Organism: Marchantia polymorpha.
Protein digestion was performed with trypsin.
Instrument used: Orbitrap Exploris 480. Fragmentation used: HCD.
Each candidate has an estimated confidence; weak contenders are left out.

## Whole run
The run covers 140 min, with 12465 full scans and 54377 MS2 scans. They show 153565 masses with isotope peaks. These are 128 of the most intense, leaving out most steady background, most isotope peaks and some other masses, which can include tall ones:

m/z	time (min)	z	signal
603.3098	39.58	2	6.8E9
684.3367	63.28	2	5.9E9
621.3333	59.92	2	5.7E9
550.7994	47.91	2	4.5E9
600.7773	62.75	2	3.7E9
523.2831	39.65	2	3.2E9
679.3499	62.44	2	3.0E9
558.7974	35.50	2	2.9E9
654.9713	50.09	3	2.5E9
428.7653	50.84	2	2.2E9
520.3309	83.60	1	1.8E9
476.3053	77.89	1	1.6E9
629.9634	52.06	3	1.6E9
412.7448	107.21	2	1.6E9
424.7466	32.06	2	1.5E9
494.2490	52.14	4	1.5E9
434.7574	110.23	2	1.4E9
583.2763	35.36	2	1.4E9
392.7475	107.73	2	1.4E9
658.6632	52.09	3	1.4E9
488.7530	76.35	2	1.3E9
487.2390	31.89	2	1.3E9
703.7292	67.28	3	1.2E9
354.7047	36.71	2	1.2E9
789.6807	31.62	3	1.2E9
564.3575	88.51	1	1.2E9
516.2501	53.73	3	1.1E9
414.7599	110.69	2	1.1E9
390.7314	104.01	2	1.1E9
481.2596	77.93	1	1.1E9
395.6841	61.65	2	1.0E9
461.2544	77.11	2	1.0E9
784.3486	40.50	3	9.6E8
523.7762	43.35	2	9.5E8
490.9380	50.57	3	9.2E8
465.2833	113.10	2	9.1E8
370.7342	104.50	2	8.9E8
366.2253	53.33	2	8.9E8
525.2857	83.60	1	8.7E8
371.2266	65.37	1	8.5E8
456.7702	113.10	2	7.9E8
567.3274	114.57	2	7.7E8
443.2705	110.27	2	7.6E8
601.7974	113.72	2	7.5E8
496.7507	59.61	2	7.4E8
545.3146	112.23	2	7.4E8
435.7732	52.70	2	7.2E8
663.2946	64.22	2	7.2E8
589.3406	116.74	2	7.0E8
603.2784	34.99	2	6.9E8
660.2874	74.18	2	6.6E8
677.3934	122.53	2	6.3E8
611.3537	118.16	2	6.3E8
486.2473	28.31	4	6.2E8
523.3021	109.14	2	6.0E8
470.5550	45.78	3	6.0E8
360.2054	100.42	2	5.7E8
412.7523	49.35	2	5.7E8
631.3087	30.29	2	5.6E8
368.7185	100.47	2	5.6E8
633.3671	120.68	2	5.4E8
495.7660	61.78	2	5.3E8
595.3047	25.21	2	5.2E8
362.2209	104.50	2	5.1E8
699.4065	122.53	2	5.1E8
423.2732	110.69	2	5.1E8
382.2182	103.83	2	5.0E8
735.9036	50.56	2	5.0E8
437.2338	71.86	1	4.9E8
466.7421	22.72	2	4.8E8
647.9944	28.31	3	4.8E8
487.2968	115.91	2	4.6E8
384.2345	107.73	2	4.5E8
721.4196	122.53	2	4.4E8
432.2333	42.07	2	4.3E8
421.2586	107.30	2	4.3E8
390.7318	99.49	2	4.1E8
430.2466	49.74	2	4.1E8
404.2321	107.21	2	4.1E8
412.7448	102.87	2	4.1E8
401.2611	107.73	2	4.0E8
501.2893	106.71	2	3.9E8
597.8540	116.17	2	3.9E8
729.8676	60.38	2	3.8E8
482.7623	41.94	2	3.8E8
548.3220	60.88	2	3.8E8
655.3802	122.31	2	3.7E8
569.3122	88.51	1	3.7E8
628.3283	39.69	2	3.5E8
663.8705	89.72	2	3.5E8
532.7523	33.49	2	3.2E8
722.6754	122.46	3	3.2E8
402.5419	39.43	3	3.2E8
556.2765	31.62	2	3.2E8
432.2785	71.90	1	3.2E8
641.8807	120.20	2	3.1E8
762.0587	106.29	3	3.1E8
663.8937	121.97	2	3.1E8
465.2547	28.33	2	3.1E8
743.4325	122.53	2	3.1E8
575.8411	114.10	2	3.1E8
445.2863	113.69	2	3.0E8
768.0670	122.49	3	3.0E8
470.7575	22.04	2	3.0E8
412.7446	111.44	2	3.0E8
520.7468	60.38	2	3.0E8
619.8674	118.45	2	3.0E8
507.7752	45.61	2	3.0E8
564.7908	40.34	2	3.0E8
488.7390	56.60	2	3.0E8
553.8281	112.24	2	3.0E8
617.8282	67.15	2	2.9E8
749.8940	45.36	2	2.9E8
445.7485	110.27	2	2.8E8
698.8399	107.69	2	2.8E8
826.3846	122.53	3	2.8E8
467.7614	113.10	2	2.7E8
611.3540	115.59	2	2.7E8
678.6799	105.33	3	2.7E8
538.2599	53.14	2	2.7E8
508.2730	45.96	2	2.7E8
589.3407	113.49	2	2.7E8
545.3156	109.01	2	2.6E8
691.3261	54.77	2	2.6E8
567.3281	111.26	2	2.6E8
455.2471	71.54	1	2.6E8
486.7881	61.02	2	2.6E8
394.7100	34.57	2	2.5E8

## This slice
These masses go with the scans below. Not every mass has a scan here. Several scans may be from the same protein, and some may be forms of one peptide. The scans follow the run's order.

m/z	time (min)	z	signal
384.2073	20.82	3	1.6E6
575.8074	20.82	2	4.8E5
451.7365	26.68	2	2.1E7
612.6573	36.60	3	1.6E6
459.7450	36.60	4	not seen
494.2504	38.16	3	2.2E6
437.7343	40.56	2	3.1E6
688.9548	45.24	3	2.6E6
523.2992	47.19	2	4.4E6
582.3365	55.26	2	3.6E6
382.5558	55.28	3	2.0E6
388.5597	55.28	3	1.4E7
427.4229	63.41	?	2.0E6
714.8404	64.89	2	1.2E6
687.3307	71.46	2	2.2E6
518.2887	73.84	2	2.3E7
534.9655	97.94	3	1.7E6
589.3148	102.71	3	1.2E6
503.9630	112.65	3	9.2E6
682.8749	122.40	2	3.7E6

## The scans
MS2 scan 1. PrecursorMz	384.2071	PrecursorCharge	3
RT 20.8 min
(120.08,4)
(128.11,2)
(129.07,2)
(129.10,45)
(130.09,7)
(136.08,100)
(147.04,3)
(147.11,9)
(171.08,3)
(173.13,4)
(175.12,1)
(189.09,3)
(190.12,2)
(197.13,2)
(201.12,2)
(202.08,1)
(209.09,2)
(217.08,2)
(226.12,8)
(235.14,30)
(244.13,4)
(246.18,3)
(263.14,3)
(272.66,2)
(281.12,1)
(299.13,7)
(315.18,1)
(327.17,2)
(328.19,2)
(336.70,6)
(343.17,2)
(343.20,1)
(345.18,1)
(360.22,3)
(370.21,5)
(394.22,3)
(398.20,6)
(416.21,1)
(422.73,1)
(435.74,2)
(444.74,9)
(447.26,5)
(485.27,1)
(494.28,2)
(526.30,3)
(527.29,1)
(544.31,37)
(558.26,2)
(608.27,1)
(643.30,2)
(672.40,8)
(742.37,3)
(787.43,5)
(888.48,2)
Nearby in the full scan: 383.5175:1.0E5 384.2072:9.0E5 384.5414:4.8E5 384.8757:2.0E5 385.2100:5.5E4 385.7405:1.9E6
Interpretation: YVTDKPSNVK 99%
Ion assignments:
| m/z | ion |
|---|---|
| 129.10 | y1-H2O |
| 130.09 | y1-NH3 |
| 136.08 | imm Y |
| 147.11 | y1 |
| 173.13 | internal-VT-CO |
| 189.09 | internal-TD-CO |
| 201.12 | internal-VT |
| 202.08 | internal-SN |
| 217.08 | internal-TD |
| 235.14 | a2 |
| 244.13 | internal-DK |
| 246.18 | y2 |
| 263.14 | b2 |
| 272.66 | y5^2+ |
| 281.12 | internal-PSN-H2O |
| 299.13 | internal-PSN |
| 327.17 | internal-TDK-H2O |
| 328.19 | y6-NH3^2+ |
| 336.70 | y6^2+ |
| 343.20 | y3-NH3 |
| 345.18 | internal-TDK |
| 360.22 | y3 |
| 394.22 | y7^2+ |
| 398.20 | internal-PSNV |
| 435.74 | y8-H2O^2+ |
| 444.74 | y8^2+ |
| 447.26 | y4 |
| 485.27 | y9-H2O^2+ |
| 494.28 | y9^2+ |
| 526.30 | y5-H2O |
| 544.31 | y5 |
| 672.40 | y6 |
| 787.43 | y7 |
| 888.48 | y8 |

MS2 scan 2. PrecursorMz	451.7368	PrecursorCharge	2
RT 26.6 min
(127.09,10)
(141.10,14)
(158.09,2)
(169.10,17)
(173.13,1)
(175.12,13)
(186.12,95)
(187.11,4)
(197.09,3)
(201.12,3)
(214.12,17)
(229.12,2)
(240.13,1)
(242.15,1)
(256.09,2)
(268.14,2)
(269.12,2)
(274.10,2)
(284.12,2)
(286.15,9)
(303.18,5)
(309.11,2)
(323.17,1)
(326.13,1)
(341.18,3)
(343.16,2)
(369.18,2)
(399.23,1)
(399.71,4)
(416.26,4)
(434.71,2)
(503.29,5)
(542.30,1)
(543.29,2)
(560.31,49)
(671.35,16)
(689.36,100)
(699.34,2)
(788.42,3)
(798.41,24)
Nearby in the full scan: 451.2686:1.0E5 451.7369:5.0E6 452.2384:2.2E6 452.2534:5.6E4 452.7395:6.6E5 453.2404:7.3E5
Interpretation: NVEGSIQR 99%
Ion assignments:
| m/z | ion |
|---|---|
| 158.09 | y1-NH3 |
| 173.13 | internal-SI-CO |
| 175.12 | y1 |
| 186.12 | a2 |
| 197.09 | b2-NH3 |
| 201.12 | internal-SI |
| 214.12 | b2 |
| 229.12 | internal-VE |
| 242.15 | internal-IQ |
| 256.09 | internal-EGS-H2O |
| 274.10 | internal-EGS |
| 286.15 | y2-NH3 |
| 303.18 | y2 |
| 326.13 | b3-NH3 |
| 343.16 | b3 |
| 399.23 | y3-NH3 |
| 416.26 | y3 |
| 503.29 | y4 |
| 542.30 | y5-H2O |
| 543.29 | y5-NH3 |
| 560.31 | y5 |
| 671.35 | y6-H2O |
| 689.36 | y6 |
| 788.42 | y7 |

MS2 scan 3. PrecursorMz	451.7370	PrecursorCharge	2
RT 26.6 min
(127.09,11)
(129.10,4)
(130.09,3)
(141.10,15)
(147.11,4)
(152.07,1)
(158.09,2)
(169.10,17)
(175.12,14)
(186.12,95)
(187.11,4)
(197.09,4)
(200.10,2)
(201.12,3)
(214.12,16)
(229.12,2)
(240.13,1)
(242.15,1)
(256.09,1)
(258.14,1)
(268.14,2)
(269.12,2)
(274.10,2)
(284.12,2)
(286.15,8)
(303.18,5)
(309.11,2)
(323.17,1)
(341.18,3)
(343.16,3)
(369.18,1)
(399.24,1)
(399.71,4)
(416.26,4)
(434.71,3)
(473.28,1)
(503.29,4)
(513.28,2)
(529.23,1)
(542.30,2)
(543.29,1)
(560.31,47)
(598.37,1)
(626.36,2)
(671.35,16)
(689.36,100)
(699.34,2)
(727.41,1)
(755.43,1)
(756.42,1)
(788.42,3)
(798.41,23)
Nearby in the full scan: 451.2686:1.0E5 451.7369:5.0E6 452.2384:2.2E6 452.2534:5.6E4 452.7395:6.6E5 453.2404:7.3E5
Same precursor as scan 2 and at about the same time. The peaks in common include scan 2's b3, y1, y2, y3, y4, y5, y6 and y7.
Interpretation: NVEGSIQR 99%
Ion assignments:
| m/z | ion |
|---|---|
| 158.09 | y1-NH3 |
| 175.12 | y1 |
| 186.12 | a2 |
| 197.09 | b2-NH3 |
| 201.12 | internal-SI |
| 214.12 | b2 |
| 229.12 | internal-VE |
| 240.13 | internal-GSI-H2O |
| 242.15 | internal-IQ |
| 256.09 | internal-EGS-H2O |
| 258.14 | internal-GSI |
| 274.10 | internal-EGS |
| 286.15 | y2-NH3 |
| 303.18 | y2 |
| 343.16 | b3 |
| 399.24 | y3-NH3 |
| 416.26 | y3 |
| 503.29 | y4 |
| 542.30 | y5-H2O |
| 543.29 | y5-NH3 |
| 560.31 | y5 |
| 671.35 | y6-H2O |
| 689.36 | y6 |
| 788.42 | y7 |

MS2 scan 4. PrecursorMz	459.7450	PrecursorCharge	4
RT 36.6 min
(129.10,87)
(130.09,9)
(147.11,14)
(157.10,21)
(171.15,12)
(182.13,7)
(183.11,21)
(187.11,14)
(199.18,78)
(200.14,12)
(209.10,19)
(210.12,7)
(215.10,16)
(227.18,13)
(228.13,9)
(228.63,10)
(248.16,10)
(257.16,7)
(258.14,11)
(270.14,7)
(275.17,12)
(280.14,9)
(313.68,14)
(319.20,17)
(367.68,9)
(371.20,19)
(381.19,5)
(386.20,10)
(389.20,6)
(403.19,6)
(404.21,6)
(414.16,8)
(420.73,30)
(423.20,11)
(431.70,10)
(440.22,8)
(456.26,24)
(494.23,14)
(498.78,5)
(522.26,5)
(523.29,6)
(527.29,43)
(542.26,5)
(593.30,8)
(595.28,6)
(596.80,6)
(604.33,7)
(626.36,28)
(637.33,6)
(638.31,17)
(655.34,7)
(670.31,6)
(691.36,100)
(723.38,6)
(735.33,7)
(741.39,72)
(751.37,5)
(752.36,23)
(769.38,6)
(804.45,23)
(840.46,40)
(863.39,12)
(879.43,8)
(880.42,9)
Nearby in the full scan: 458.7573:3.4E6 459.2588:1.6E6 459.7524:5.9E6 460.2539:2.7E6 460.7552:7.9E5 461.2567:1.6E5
Interpretation: QVKPSDNAGVVDVAHATK 99%
Ion assignments:
| m/z | ion |
|---|---|
| 129.10 | y1-H2O |
| 130.09 | y1-NH3 |
| 147.11 | y1 |
| 157.10 | internal-GV |
| 187.11 | internal-VD-CO |
| 200.14 | a2 |
| 209.10 | internal-AH |
| 210.12 | b2-H2O |
| 215.10 | internal-VD |
| 228.13 | b2 |
| 228.63 | y4^2+ |
| 248.16 | y2 |
| 280.14 | internal-AHA |
| 313.68 | y6^2+ |
| 319.20 | y3 |
| 371.20 | y7^2+ |
| 381.19 | internal-AHAT |
| 414.16 | internal-PSDN |
| 420.73 | y8^2+ |
| 423.20 | internal-DVAH |
| 440.22 | b9-H2O^2+ |
| 456.26 | y4 |
| 498.78 | y10^2+ |
| 523.29 | b5-NH3 |
| 527.29 | y5 |
| 596.80 | b12-H2O^2+ |
| 626.36 | y6 |
| 637.33 | b6-H2O |
| 638.31 | b6-NH3 |
| 655.34 | b6 |
| 723.38 | y7-H2O |
| 741.39 | y7 |
| 751.37 | b7-H2O |
| 752.36 | b7-NH3 |
| 769.38 | b7 |
| 840.46 | y8 |
| 879.43 | b9-H2O |
| 880.42 | b9-NH3 |

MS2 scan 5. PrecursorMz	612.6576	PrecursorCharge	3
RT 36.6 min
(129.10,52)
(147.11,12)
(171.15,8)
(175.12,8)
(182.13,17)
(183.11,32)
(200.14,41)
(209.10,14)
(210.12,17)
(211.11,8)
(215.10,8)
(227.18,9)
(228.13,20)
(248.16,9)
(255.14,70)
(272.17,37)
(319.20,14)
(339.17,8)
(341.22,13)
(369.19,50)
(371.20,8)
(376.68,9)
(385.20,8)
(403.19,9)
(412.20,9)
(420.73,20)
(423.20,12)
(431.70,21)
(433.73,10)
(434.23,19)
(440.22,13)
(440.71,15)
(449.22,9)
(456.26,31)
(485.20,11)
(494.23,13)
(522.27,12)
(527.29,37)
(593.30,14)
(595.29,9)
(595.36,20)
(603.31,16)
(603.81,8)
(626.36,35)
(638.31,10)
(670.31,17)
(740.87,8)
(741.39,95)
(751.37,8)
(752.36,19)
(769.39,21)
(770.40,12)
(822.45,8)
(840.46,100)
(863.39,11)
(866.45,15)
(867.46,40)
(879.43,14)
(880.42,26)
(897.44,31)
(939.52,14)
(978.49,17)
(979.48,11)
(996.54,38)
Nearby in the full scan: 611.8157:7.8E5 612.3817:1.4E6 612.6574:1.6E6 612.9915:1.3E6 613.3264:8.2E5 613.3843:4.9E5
Same neutral mass as scan 4, in a different charge state and at about the same time. Shared peaks include that scan's y3, y4, y5, y6, y7, y7^2+, y8 and y8^2+.
Interpretation: QVKPSDNAGVVDVAHATK 99%
Ion assignments:
| m/z | ion |
|---|---|
| 129.10 | y1-H2O |
| 147.11 | y1 |
| 200.14 | a2 |
| 209.10 | internal-AH |
| 210.12 | b2-H2O |
| 211.11 | b2-NH3 |
| 215.10 | internal-VD |
| 228.13 | b2 |
| 248.16 | y2 |
| 255.14 | y5-H2O^2+ |
| 319.20 | y3 |
| 371.20 | y7^2+ |
| 376.68 | b7-NH3^2+ |
| 385.20 | b7^2+ |
| 412.20 | b8-NH3^2+ |
| 420.73 | y8^2+ |
| 423.20 | internal-DVAH |
| 440.22 | b9-H2O^2+ |
| 440.71 | b9-NH3^2+ |
| 449.22 | b9^2+ |
| 456.26 | y4 |
| 485.20 | internal-PSDNA |
| 527.29 | y5 |
| 626.36 | y6 |
| 638.31 | b6-NH3 |
| 740.87 | y15^2+ |
| 741.39 | y7 |
| 751.37 | b7-H2O |
| 752.36 | b7-NH3 |
| 769.39 | b7 |
| 822.45 | y8-H2O |
| 840.46 | y8 |
| 879.43 | b9-H2O |
| 880.42 | b9-NH3 |
| 897.44 | b9 |
| 939.52 | y9 |
| 978.49 | b10-H2O |
| 979.48 | b10-NH3 |
| 996.54 | y10 |

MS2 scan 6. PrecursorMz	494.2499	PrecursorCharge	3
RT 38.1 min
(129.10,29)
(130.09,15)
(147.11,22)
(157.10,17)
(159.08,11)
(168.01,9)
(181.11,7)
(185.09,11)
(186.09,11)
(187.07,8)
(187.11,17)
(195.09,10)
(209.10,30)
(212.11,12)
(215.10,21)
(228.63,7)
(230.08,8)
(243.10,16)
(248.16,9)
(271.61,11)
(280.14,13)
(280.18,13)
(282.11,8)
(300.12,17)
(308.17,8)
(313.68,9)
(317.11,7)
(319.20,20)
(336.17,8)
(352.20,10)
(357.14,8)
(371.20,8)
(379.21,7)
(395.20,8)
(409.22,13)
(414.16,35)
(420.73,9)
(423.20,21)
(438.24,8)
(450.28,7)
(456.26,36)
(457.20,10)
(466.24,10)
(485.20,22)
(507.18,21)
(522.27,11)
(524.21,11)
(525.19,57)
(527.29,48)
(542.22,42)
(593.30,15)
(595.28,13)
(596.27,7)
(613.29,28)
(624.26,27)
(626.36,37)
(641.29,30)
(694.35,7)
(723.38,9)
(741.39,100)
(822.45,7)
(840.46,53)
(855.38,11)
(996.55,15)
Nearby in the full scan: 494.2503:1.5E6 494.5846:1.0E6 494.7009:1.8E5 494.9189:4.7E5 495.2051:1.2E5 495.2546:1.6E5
Against scan 4, this peptide measures about 355.22 Da lighter. Recurring here: scan 4's y4^2+, y5, y6, y6^2+, y7, y7^2+, y8 and y8^2+. Moved by the same mass: that scan's b6 to 300.12 (b3 here), b7 to 414.16 (b4 here).
Interpretation: PSDNAGVVDVAHATK 99%
Ion assignments:
| m/z | ion |
|---|---|
| 129.10 | y1-H2O |
| 130.09 | y1-NH3 |
| 147.11 | y1 |
| 157.10 | a2 |
| 181.11 | internal-AH-CO |
| 185.09 | b2 |
| 186.09 | internal-NA |
| 187.11 | internal-VD-CO |
| 209.10 | internal-AH |
| 215.10 | internal-VD |
| 228.63 | y4^2+ |
| 230.08 | internal-DN |
| 248.16 | y2 |
| 280.14 | internal-AHA |
| 282.11 | b3-H2O |
| 300.12 | b3 |
| 308.17 | internal-VAH |
| 313.68 | y6^2+ |
| 317.11 | internal-SDN |
| 319.20 | y3 |
| 371.20 | y7^2+ |
| 379.21 | internal-VAHA |
| 414.16 | b4 |
| 420.73 | y8^2+ |
| 423.20 | internal-DVAH |
| 438.24 | y4-H2O |
| 456.26 | y4 |
| 457.20 | a5 |
| 485.20 | b5 |
| 524.21 | b6-H2O |
| 525.19 | b6-NH3 |
| 527.29 | y5 |
| 542.22 | b6 |
| 613.29 | a7 |
| 624.26 | b7-NH3 |
| 626.36 | y6 |
| 641.29 | b7 |
| 723.38 | y7-H2O |
| 741.39 | y7 |
| 822.45 | y8-H2O |
| 840.46 | y8 |
| 855.38 | b9 |
| 996.55 | y10 |

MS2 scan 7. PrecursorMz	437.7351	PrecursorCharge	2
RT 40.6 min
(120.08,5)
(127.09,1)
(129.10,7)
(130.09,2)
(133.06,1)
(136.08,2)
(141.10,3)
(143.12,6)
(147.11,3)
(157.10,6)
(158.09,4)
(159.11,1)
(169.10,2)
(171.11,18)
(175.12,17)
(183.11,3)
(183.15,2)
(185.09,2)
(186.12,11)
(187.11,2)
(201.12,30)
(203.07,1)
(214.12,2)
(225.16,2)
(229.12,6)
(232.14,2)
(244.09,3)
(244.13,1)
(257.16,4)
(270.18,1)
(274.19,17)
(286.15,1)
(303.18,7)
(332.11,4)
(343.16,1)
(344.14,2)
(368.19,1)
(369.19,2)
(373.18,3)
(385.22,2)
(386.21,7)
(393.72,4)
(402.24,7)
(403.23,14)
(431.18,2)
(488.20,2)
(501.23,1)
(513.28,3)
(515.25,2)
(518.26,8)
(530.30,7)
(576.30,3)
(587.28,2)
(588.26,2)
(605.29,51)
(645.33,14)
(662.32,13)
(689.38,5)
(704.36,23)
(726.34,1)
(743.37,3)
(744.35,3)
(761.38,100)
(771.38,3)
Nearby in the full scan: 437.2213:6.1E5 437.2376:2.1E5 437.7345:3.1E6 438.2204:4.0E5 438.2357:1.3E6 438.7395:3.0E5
Interpretation: IGVSDEVR 99%
Ion assignments:
| m/z | ion |
|---|---|
| 129.10 | internal-GV-CO |
| 143.12 | a2 |
| 157.10 | internal-GV |
| 158.09 | y1-NH3 |
| 159.11 | internal-VS-CO |
| 169.10 | internal-VS-H2O |
| 171.11 | b2 |
| 175.12 | y1 |
| 187.11 | internal-VS |
| 203.07 | internal-SD |
| 244.13 | internal-GVS |
| 257.16 | y2-NH3 |
| 270.18 | b3 |
| 274.19 | y2 |
| 332.11 | internal-SDE |
| 385.22 | y3-H2O |
| 403.23 | y3 |
| 431.18 | internal-VSDE |
| 501.23 | y4-NH3 |
| 518.26 | y4 |
| 587.28 | y5-H2O |
| 588.26 | y5-NH3 |
| 605.29 | y5 |
| 704.36 | y6 |
| 743.37 | y7-H2O |
| 744.35 | y7-NH3 |
| 761.38 | y7 |
Looks chimeric with: DLDQVAGR, 2+, precursor 437.22. Ions: b2 229.12, y2 232.14, y3 303.18, b3 344.14, y4 402.24, y5 530.30, y6 645.33

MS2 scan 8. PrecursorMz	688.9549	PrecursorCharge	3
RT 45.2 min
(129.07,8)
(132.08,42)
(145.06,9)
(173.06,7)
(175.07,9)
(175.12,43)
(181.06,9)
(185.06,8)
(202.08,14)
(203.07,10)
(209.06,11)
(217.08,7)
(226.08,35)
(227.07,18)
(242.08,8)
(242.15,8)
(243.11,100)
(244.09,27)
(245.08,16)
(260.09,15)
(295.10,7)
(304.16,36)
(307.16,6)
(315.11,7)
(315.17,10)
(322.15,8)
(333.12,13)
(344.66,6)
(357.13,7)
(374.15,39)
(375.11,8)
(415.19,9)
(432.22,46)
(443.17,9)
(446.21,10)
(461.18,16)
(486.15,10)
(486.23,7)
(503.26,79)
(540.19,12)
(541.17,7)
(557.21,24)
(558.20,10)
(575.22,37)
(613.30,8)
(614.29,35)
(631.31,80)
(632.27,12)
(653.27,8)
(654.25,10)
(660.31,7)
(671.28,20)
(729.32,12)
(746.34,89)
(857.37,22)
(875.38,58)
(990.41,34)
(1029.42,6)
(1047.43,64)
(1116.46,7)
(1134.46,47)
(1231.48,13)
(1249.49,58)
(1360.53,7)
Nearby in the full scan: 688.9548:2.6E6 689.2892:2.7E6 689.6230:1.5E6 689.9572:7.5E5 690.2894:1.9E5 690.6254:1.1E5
Interpretation: NQMSNLQDSGDEDQAQER 99%
Ion assignments:
| m/z | ion |
|---|---|
| 145.06 | internal-SG |
| 173.06 | internal-GD |
| 175.07 | internal-DS-CO |
| 175.12 | y1 |
| 185.06 | internal-DS-H2O |
| 202.08 | internal-SN |
| 203.07 | internal-DS |
| 217.08 | internal-DE-CO |
| 226.08 | b2-NH3 |
| 227.07 | internal-DE-H2O |
| 242.08 | internal-DSG-H2O |
| 242.15 | internal-LQ |
| 243.11 | b2 |
| 244.09 | internal-QD |
| 245.08 | internal-DE |
| 260.09 | internal-DSG |
| 304.16 | y2 |
| 307.16 | y5-H2O^2+ |
| 315.11 | internal-MSN-H2O |
| 315.17 | internal-SNL |
| 333.12 | internal-MSN |
| 357.13 | b3-NH3 |
| 374.15 | b3 |
| 375.11 | internal-DSGD |
| 415.19 | y3-NH3 |
| 432.22 | y3 |
| 443.17 | b4-H2O |
| 446.21 | internal-MSNL |
| 461.18 | b4 |
| 486.23 | y4-NH3 |
| 503.26 | y4 |
| 557.21 | b5-H2O |
| 558.20 | b5-NH3 |
| 575.22 | b5 |
| 613.30 | y5-H2O |
| 614.29 | y5-NH3 |
| 631.31 | y5 |
| 671.28 | b6-NH3 |
| 729.32 | y6-NH3 |
| 746.34 | y6 |
| 857.37 | y7-H2O |
| 875.38 | y7 |
| 990.41 | y8 |
| 1029.42 | y9-H2O |
| 1047.43 | y9 |
| 1116.46 | y10-H2O |
| 1134.46 | y10 |
| 1231.48 | y11-H2O |
| 1249.49 | y11 |
| 1360.53 | y12-NH3 |

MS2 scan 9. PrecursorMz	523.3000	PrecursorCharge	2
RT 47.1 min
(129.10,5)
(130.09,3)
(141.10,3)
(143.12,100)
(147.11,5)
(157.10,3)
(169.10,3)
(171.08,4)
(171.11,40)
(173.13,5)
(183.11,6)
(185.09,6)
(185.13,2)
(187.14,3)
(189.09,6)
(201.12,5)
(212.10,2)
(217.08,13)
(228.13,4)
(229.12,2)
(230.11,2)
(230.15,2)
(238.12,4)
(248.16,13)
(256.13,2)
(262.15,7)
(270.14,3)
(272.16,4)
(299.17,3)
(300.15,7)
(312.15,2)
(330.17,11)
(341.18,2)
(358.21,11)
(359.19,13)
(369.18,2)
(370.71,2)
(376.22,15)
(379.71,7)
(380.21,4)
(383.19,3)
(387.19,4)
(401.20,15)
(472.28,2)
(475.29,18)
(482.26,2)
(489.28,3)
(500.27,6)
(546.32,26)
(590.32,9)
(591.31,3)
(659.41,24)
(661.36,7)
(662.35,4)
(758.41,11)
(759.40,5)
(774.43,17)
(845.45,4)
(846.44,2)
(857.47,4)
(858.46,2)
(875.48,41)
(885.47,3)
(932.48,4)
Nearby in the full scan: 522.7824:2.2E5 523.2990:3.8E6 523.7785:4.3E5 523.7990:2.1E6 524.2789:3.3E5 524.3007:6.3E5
Interpretation: AVTDLAVQTK 90%
Ion assignments:
| m/z | ion |
|---|---|
| 129.10 | y1-H2O |
| 130.09 | y1-NH3 |
| 143.12 | a2 |
| 147.11 | y1 |
| 171.11 | b2 |
| 173.13 | internal-VT-CO |
| 183.11 | internal-VT-H2O |
| 185.13 | internal-LA |
| 189.09 | internal-TD-CO |
| 201.12 | internal-VT |
| 212.10 | internal-QT-H2O |
| 217.08 | internal-TD |
| 228.13 | internal-VQ |
| 229.12 | internal-DL |
| 230.11 | internal-QT |
| 230.15 | y2-H2O |
| 248.16 | y2 |
| 272.16 | b3 |
| 299.17 | internal-AVQ |
| 300.15 | internal-DLA |
| 312.15 | internal-TDL-H2O |
| 330.17 | internal-TDL |
| 358.21 | y3-H2O |
| 359.19 | y3-NH3 |
| 369.18 | b4-H2O |
| 376.22 | y3 |
| 387.19 | b4 |
| 401.20 | internal-TDLA |
| 472.28 | a5 |
| 475.29 | y4 |
| 482.26 | b5-H2O |
| 500.27 | b5 |
| 546.32 | y5 |
| 659.41 | y6 |
| 774.43 | y7 |
| 857.47 | y8-H2O |
| 858.46 | y8-NH3 |
| 875.48 | y8 |

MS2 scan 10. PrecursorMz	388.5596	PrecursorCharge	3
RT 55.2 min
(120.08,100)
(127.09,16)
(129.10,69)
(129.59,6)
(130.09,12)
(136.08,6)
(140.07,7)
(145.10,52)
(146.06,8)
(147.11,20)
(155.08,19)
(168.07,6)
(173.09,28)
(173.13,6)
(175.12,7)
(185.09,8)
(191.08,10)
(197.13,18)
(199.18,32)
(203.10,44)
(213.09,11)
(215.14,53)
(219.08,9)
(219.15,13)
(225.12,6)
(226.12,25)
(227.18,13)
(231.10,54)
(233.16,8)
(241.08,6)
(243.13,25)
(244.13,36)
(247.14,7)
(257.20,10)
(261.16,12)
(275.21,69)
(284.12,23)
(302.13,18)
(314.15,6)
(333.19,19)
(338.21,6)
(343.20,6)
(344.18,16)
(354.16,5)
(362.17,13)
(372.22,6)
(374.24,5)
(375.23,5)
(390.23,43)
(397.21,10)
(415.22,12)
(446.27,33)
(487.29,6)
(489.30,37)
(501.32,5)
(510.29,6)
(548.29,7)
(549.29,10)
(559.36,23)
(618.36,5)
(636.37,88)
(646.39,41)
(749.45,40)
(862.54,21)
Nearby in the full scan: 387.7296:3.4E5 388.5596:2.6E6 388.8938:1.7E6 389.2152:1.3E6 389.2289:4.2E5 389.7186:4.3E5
Interpretation: ATELIFVDKK 99%
Ion assignments:
| m/z | ion |
|---|---|
| 120.08 | imm F |
| 129.10 | y1-H2O |
| 129.59 | y2-NH3^2+ |
| 130.09 | y1-NH3 |
| 145.10 | a2 |
| 147.11 | y1 |
| 155.08 | b2-H2O |
| 173.09 | b2 |
| 199.18 | internal-LI-CO |
| 203.10 | internal-TE-CO |
| 213.09 | internal-TE-H2O |
| 215.14 | internal-EL-CO |
| 219.15 | internal-FV-CO |
| 225.12 | internal-EL-H2O |
| 227.18 | internal-LI |
| 231.10 | internal-TE |
| 233.16 | internal-IF-CO |
| 243.13 | internal-EL |
| 244.13 | internal-DK |
| 247.14 | internal-FV |
| 257.20 | y2-H2O |
| 261.16 | internal-IF |
| 275.21 | y2 |
| 284.12 | b3-H2O |
| 302.13 | b3 |
| 343.20 | internal-VDK |
| 344.18 | internal-TEL |
| 362.17 | internal-FVD |
| 372.22 | y3-H2O |
| 374.24 | internal-LIF |
| 375.23 | y6^2+ |
| 390.23 | y3 |
| 397.21 | b4-H2O |
| 415.22 | b4 |
| 487.29 | y8-H2O^2+ |
| 489.30 | y4 |
| 510.29 | b5-H2O |
| 618.36 | y5-H2O |
| 636.37 | y5 |
| 749.45 | y6 |
| 862.54 | y7 |
Looks chimeric with: MSILGTR, 2+, precursor 389.22. Ions: y1 175.12, b2 219.08, y3 333.19, y4 446.27, y5 559.36, y6 646.39

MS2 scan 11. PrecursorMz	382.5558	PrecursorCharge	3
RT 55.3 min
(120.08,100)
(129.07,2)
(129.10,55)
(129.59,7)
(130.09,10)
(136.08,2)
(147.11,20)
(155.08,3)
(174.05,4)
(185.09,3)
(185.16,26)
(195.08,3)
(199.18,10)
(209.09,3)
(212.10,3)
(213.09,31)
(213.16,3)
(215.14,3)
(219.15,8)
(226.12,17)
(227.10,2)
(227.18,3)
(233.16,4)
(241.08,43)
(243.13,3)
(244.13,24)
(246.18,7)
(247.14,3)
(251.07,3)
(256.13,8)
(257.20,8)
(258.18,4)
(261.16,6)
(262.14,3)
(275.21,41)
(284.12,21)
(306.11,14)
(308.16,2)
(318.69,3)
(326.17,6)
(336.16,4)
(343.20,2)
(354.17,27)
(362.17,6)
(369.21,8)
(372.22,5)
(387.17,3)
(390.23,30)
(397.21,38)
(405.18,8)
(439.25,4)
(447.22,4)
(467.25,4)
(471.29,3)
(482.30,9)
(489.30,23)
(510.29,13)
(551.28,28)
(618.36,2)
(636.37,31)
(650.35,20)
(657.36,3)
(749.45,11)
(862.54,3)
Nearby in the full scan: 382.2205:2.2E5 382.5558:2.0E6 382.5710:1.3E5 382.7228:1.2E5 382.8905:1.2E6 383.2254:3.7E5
Against scan 10, this peptide measures about 18.01 Da lighter. Shared peaks include that scan's y1, y2, y3, y4, y5, y6 and y7. Shifted by that mass: that scan's b2 to 155.08, b3 to 284.12, b4 to 397.21.
Interpretation: AT(-h2o)ELIFVDKK 65%; else ATE(-h2o)LIFVDKK 20%
Same sequence; the site is what is uncertain.
Ion assignments (first sequence):
| m/z | ion |
|---|---|
| 120.08 | imm F |
| 129.10 | y1-H2O |
| 129.59 | y2-NH3^2+ |
| 130.09 | y1-NH3 |
| 147.11 | y1 |
| 155.08 | b2 |
| 185.09 | internal-T(-h2o)E-CO |
| 195.08 | internal-T(-h2o)E-H2O |
| 199.18 | internal-LI-CO |
| 213.09 | internal-T(-h2o)E |
| 215.14 | internal-EL-CO |
| 219.15 | internal-FV-CO |
| 227.18 | internal-LI |
| 233.16 | internal-IF-CO |
| 243.13 | internal-EL |
| 244.13 | internal-DK |
| 247.14 | internal-FV |
| 256.13 | a3 |
| 257.20 | y2-H2O |
| 258.18 | y2-NH3 |
| 261.16 | internal-IF |
| 275.21 | y2 |
| 284.12 | b3 |
| 308.16 | internal-T(-h2o)EL-H2O |
| 318.69 | y5^2+ |
| 326.17 | internal-T(-h2o)EL |
| 343.20 | internal-VDK |
| 362.17 | internal-FVD |
| 369.21 | a4 |
| 372.22 | y3-H2O |
| 390.23 | y3 |
| 397.21 | b4 |
| 439.25 | internal-T(-h2o)ELI |
| 471.29 | y4-H2O |
| 482.30 | a5 |
| 489.30 | y4 |
| 510.29 | b5 |
| 618.36 | y5-H2O |
| 636.37 | y5 |
| 657.36 | b6 |
| 749.45 | y6 |
| 862.54 | y7 |

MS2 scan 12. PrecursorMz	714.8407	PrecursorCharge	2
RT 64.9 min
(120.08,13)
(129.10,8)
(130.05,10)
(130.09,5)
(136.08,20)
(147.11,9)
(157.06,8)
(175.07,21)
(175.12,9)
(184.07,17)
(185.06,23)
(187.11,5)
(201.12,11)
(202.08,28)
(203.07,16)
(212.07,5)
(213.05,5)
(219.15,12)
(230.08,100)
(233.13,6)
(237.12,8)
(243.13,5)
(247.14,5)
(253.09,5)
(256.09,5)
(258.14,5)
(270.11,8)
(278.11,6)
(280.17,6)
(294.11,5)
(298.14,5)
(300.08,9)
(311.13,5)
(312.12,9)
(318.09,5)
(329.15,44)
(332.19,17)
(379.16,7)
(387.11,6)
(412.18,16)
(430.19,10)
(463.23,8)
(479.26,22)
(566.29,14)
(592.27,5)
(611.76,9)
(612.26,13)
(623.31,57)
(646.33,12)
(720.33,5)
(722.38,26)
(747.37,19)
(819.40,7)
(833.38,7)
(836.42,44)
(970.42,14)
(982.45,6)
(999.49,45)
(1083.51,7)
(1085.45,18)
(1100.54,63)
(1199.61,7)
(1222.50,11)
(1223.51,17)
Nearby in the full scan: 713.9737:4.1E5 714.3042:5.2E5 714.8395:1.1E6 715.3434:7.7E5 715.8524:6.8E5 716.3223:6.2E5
Interpretation: NDVTYNVGSFGQK 99%
Ion assignments:
| m/z | ion |
|---|---|
| 120.08 | imm F |
| 129.10 | y1-H2O |
| 130.09 | y1-NH3 |
| 136.08 | imm Y |
| 147.11 | y1 |
| 201.12 | internal-VT |
| 202.08 | a2 |
| 212.07 | b2-H2O |
| 213.05 | b2-NH3 |
| 230.08 | b2 |
| 258.14 | y2-NH3 |
| 278.11 | internal-YN |
| 311.13 | b3-H2O |
| 312.12 | b3-NH3 |
| 329.15 | b3 |
| 332.19 | y3 |
| 379.16 | internal-TYN |
| 412.18 | b4-H2O |
| 430.19 | b4 |
| 479.26 | y4 |
| 566.29 | y5 |
| 623.31 | y6 |
| 722.38 | y7 |
| 819.40 | y8-NH3 |
| 836.42 | y8 |
| 982.45 | y9-NH3 |
| 999.49 | y9 |
| 1083.51 | y10-NH3 |
| 1100.54 | y10 |
| 1199.61 | y11 |

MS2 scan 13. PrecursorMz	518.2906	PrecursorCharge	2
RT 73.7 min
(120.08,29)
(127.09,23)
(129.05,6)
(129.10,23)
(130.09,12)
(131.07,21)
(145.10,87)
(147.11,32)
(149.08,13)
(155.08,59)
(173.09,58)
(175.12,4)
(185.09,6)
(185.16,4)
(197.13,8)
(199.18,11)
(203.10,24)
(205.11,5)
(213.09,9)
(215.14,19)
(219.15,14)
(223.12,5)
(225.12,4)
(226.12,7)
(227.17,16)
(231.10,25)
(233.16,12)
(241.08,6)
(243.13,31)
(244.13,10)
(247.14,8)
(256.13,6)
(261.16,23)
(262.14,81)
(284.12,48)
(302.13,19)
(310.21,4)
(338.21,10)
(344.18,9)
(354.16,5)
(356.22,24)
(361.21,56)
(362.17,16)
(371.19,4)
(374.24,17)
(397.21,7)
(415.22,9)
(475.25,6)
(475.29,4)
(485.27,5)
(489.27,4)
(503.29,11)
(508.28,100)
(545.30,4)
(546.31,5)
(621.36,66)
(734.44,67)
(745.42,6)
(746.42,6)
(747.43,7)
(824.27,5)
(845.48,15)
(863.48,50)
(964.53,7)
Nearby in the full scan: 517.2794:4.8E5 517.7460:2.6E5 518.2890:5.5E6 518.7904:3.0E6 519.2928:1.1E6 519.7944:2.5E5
Compared with scan 10, this peptide measures about 128.09 Da lighter. The peaks in common include scan 10's b2, b3, b4 and y1. Shifted by that mass: scan 10's y3 to 262.14 (y2 here), y4 to 361.21 (y3 here), y5 to 508.28 (y4 here), y6 to 621.36 (y5 here), y7 to 734.44 (y6 here).
Interpretation: ATELIFVDK 99%
Ion assignments:
| m/z | ion |
|---|---|
| 120.08 | imm F |
| 129.10 | y1-H2O |
| 130.09 | y1-NH3 |
| 145.10 | a2 |
| 147.11 | y1 |
| 155.08 | b2-H2O |
| 173.09 | b2 |
| 199.18 | internal-LI-CO |
| 203.10 | internal-TE-CO |
| 213.09 | internal-TE-H2O |
| 215.14 | internal-EL-CO |
| 219.15 | internal-FV-CO |
| 225.12 | internal-EL-H2O |
| 227.17 | internal-LI |
| 231.10 | internal-TE |
| 233.16 | internal-IF-CO |
| 243.13 | internal-EL |
| 244.13 | y2-H2O |
| 247.14 | internal-FV |
| 261.16 | internal-IF |
| 262.14 | y2 |
| 284.12 | b3-H2O |
| 302.13 | b3 |
| 338.21 | internal-ELI-H2O |
| 344.18 | y3-NH3 |
| 356.22 | internal-ELI |
| 361.21 | y3 |
| 362.17 | internal-FVD |
| 374.24 | internal-LIF |
| 397.21 | b4-H2O |
| 415.22 | b4 |
| 475.25 | internal-IFVD |
| 503.29 | internal-ELIF |
| 508.28 | y4 |
| 621.36 | y5 |
| 734.44 | y6 |
| 845.48 | y7-H2O |
| 863.48 | y7 |
| 964.53 | y8 |

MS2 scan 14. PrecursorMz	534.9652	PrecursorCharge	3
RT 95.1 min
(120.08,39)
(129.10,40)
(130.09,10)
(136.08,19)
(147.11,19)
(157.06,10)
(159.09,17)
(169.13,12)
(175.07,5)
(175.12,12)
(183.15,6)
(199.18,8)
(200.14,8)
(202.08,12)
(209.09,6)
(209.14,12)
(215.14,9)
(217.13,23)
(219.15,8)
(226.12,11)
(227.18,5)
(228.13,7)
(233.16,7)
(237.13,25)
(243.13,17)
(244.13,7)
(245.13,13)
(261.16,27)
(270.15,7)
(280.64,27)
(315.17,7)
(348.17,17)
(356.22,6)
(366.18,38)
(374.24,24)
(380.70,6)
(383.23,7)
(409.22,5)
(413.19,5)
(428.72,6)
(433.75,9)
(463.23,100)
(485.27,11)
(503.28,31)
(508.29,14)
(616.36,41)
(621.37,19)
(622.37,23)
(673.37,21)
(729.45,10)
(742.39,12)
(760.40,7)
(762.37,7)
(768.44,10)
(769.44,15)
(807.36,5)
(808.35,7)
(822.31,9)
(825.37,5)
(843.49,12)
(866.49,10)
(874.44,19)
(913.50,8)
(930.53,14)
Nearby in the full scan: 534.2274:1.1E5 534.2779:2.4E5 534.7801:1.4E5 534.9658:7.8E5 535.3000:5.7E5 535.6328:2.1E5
Interpretation: HVEPPLSNLLELNK 99%
Ion assignments:
| m/z | ion |
|---|---|
| 129.10 | y1-H2O |
| 130.09 | y1-NH3 |
| 147.11 | y1 |
| 199.18 | internal-LL-CO |
| 200.14 | internal-NL-CO |
| 202.08 | internal-SN |
| 209.14 | a2 |
| 215.14 | internal-LE-CO |
| 227.18 | internal-LL |
| 228.13 | internal-NL |
| 237.13 | b2 |
| 243.13 | internal-LE |
| 244.13 | y2-NH3 |
| 261.16 | y2 |
| 280.64 | b5^2+ |
| 315.17 | internal-LSN |
| 348.17 | b3-H2O |
| 356.22 | internal-LLE |
| 366.18 | b3 |
| 374.24 | y3 |
| 380.70 | b7^2+ |
| 428.72 | b8-H2O^2+ |
| 463.23 | b4 |
| 485.27 | y4-H2O |
| 503.28 | y4 |
| 616.36 | y5 |
| 673.37 | b6 |
| 729.45 | y6 |
| 742.39 | b7-H2O |
| 760.40 | b7 |
| 843.49 | y7 |
| 874.44 | b8 |
| 913.50 | y8-NH3 |
| 930.53 | y8 |

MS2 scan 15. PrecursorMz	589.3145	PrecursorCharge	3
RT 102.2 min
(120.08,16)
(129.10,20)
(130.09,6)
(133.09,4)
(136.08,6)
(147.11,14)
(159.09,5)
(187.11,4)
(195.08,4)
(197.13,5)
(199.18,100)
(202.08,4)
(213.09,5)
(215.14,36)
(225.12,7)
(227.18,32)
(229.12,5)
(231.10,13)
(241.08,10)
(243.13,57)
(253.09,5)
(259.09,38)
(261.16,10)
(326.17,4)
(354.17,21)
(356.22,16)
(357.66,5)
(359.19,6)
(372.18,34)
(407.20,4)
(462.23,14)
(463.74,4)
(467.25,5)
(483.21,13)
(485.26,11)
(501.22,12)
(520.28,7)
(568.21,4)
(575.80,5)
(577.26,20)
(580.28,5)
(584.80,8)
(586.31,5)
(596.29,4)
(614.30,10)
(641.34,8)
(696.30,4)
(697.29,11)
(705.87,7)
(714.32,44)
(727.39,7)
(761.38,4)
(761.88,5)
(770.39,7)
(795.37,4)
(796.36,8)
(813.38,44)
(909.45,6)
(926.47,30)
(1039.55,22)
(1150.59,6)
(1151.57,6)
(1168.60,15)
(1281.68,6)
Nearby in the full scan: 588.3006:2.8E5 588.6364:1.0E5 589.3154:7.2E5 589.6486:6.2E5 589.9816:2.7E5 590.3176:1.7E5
Interpretation: ILEELELIVHDSNNK 99%
Ion assignments:
| m/z | ion |
|---|---|
| 129.10 | y1-H2O |
| 130.09 | y1-NH3 |
| 147.11 | y1 |
| 199.18 | a2 |
| 202.08 | internal-SN |
| 215.14 | internal-LE-CO |
| 225.12 | internal-LE-H2O |
| 227.18 | b2 |
| 231.10 | internal-EE-CO |
| 241.08 | internal-EE-H2O |
| 243.13 | internal-LE |
| 253.09 | internal-HD |
| 259.09 | internal-EE |
| 261.16 | y2 |
| 354.17 | internal-LEE-H2O |
| 356.22 | b3 |
| 357.66 | y6^2+ |
| 372.18 | internal-LEE |
| 407.20 | y7^2+ |
| 462.23 | y4 |
| 463.74 | y8^2+ |
| 467.25 | b4-H2O |
| 485.26 | b4 |
| 501.22 | internal-EELE |
| 520.28 | y9^2+ |
| 575.80 | y10-H2O^2+ |
| 577.26 | y5 |
| 584.80 | y10^2+ |
| 641.34 | y11^2+ |
| 696.30 | y6-H2O |
| 697.29 | y6-NH3 |
| 705.87 | y12^2+ |
| 714.32 | y6 |
| 727.39 | b6 |
| 761.38 | y13-H2O^2+ |
| 761.88 | y13-H2O^2+ iso1 |
| 770.39 | y13^2+ |
| 795.37 | y7-H2O |
| 796.36 | y7-NH3 |
| 813.38 | y7 |
| 909.45 | y8-NH3 |
| 926.47 | y8 |
| 1039.55 | y9 |
| 1150.59 | y10-H2O |
| 1151.57 | y10-NH3 |
| 1168.60 | y10 |
| 1281.68 | y11 |

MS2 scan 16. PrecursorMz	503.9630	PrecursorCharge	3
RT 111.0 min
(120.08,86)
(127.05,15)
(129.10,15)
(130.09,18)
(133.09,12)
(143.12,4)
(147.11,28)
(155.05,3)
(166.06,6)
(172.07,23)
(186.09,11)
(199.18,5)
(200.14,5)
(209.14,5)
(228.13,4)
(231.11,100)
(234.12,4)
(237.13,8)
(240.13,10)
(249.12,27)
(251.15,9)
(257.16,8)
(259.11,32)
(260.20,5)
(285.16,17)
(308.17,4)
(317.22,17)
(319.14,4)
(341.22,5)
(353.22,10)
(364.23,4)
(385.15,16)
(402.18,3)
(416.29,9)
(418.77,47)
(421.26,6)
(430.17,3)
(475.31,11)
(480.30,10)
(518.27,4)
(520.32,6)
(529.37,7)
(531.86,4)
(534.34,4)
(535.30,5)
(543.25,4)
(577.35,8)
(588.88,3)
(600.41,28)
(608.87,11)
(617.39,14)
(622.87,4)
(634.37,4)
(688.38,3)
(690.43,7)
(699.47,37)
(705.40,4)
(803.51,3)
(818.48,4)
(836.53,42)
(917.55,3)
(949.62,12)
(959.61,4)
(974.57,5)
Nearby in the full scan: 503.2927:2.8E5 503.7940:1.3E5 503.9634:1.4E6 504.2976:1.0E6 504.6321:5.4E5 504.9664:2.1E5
Interpretation: EFGNIIHVALVGIK 99%
Ion assignments:
| m/z | ion |
|---|---|
| 120.08 | imm F |
| 129.10 | y1-H2O |
| 130.09 | y1-NH3 |
| 147.11 | y1 |
| 172.07 | internal-GN |
| 200.14 | internal-NI-CO |
| 209.14 | internal-HV-CO |
| 228.13 | internal-NI |
| 237.13 | internal-HV |
| 249.12 | a2 |
| 251.15 | internal-IH |
| 259.11 | b2-H2O |
| 260.20 | y2 |
| 285.16 | internal-GNI |
| 308.17 | internal-HVA |
| 317.22 | y3 |
| 319.14 | internal-FGN |
| 341.22 | internal-NII |
| 364.23 | internal-IIH |
| 416.29 | y4 |
| 418.77 | y8^2+ |
| 421.26 | internal-IHVA |
| 430.17 | b4-H2O |
| 475.31 | y9^2+ |
| 529.37 | y5 |
| 531.86 | y10^2+ |
| 543.25 | b5-H2O |
| 588.88 | y11^2+ |
| 600.41 | y6 |
| 608.87 | y12-NH3^2+ |
| 617.39 | y12^2+ |
| 699.47 | y7 |
| 836.53 | y8 |
| 949.62 | y9 |

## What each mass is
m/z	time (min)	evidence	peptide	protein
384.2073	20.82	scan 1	YVTDKPSNVK	Uncharacterized protein (A0A176WL04)
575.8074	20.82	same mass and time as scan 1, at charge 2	YVTDKPSNVK	Uncharacterized protein (A0A176WL04)
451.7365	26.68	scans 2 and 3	NVEGSIQR	Uncharacterized protein (A0A176WL04)
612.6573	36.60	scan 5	QVKPSDNAGVVDVAHATK	Uncharacterized protein (A0A176WL04)
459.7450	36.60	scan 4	QVKPSDNAGVVDVAHATK	Uncharacterized protein (A0A176WL04)
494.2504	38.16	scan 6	PSDNAGVVDVAHATK	Uncharacterized protein (A0A176WL04)
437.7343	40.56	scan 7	IGVSDEVR	Uncharacterized protein (A0A176WL04)
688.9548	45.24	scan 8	NQMSNLQDSGDEDQAQER	Uncharacterized protein (A0A176WL04)
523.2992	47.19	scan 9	AVTDLAVQTK	Uncharacterized protein (A0A176WL04)
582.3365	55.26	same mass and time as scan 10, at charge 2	ATELIFVDKK	Uncharacterized protein (A0A176WL04)
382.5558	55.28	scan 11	AT(-h2o)ELIFVDKK (site uncertain)	Uncharacterized protein (A0A176WL04)
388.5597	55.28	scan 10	ATELIFVDKK	Uncharacterized protein (A0A176WL04)
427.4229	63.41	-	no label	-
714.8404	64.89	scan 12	NDVTYNVGSFGQK	Uncharacterized protein (A0A176WL04)
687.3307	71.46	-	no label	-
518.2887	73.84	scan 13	ATELIFVDK	Uncharacterized protein (A0A176WL04)
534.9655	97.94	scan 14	HVEPPLSNLLELNK	Uncharacterized protein (A0A176WL04)
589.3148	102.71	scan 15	ILEELELIVHDSNNK	Uncharacterized protein (A0A176WL04)
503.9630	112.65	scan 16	EFGNIIHVALVGIK	Uncharacterized protein (A0A176WL04)
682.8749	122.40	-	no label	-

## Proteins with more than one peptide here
- Scans 1, 2, 3, 4, 5, 6, 7, 8, 9, 10, 11, 12, 13, 14, 15 and 16: 13 peptides of Uncharacterized protein (AXG93_399s1250, A0A176WL04). These scans cover residues 1168-1199, 1258-1271, 1292-1301, 1311-1351, 1529-1538, 1582-1594, 1601-1610 and 1624-1631 of its 2243 residues.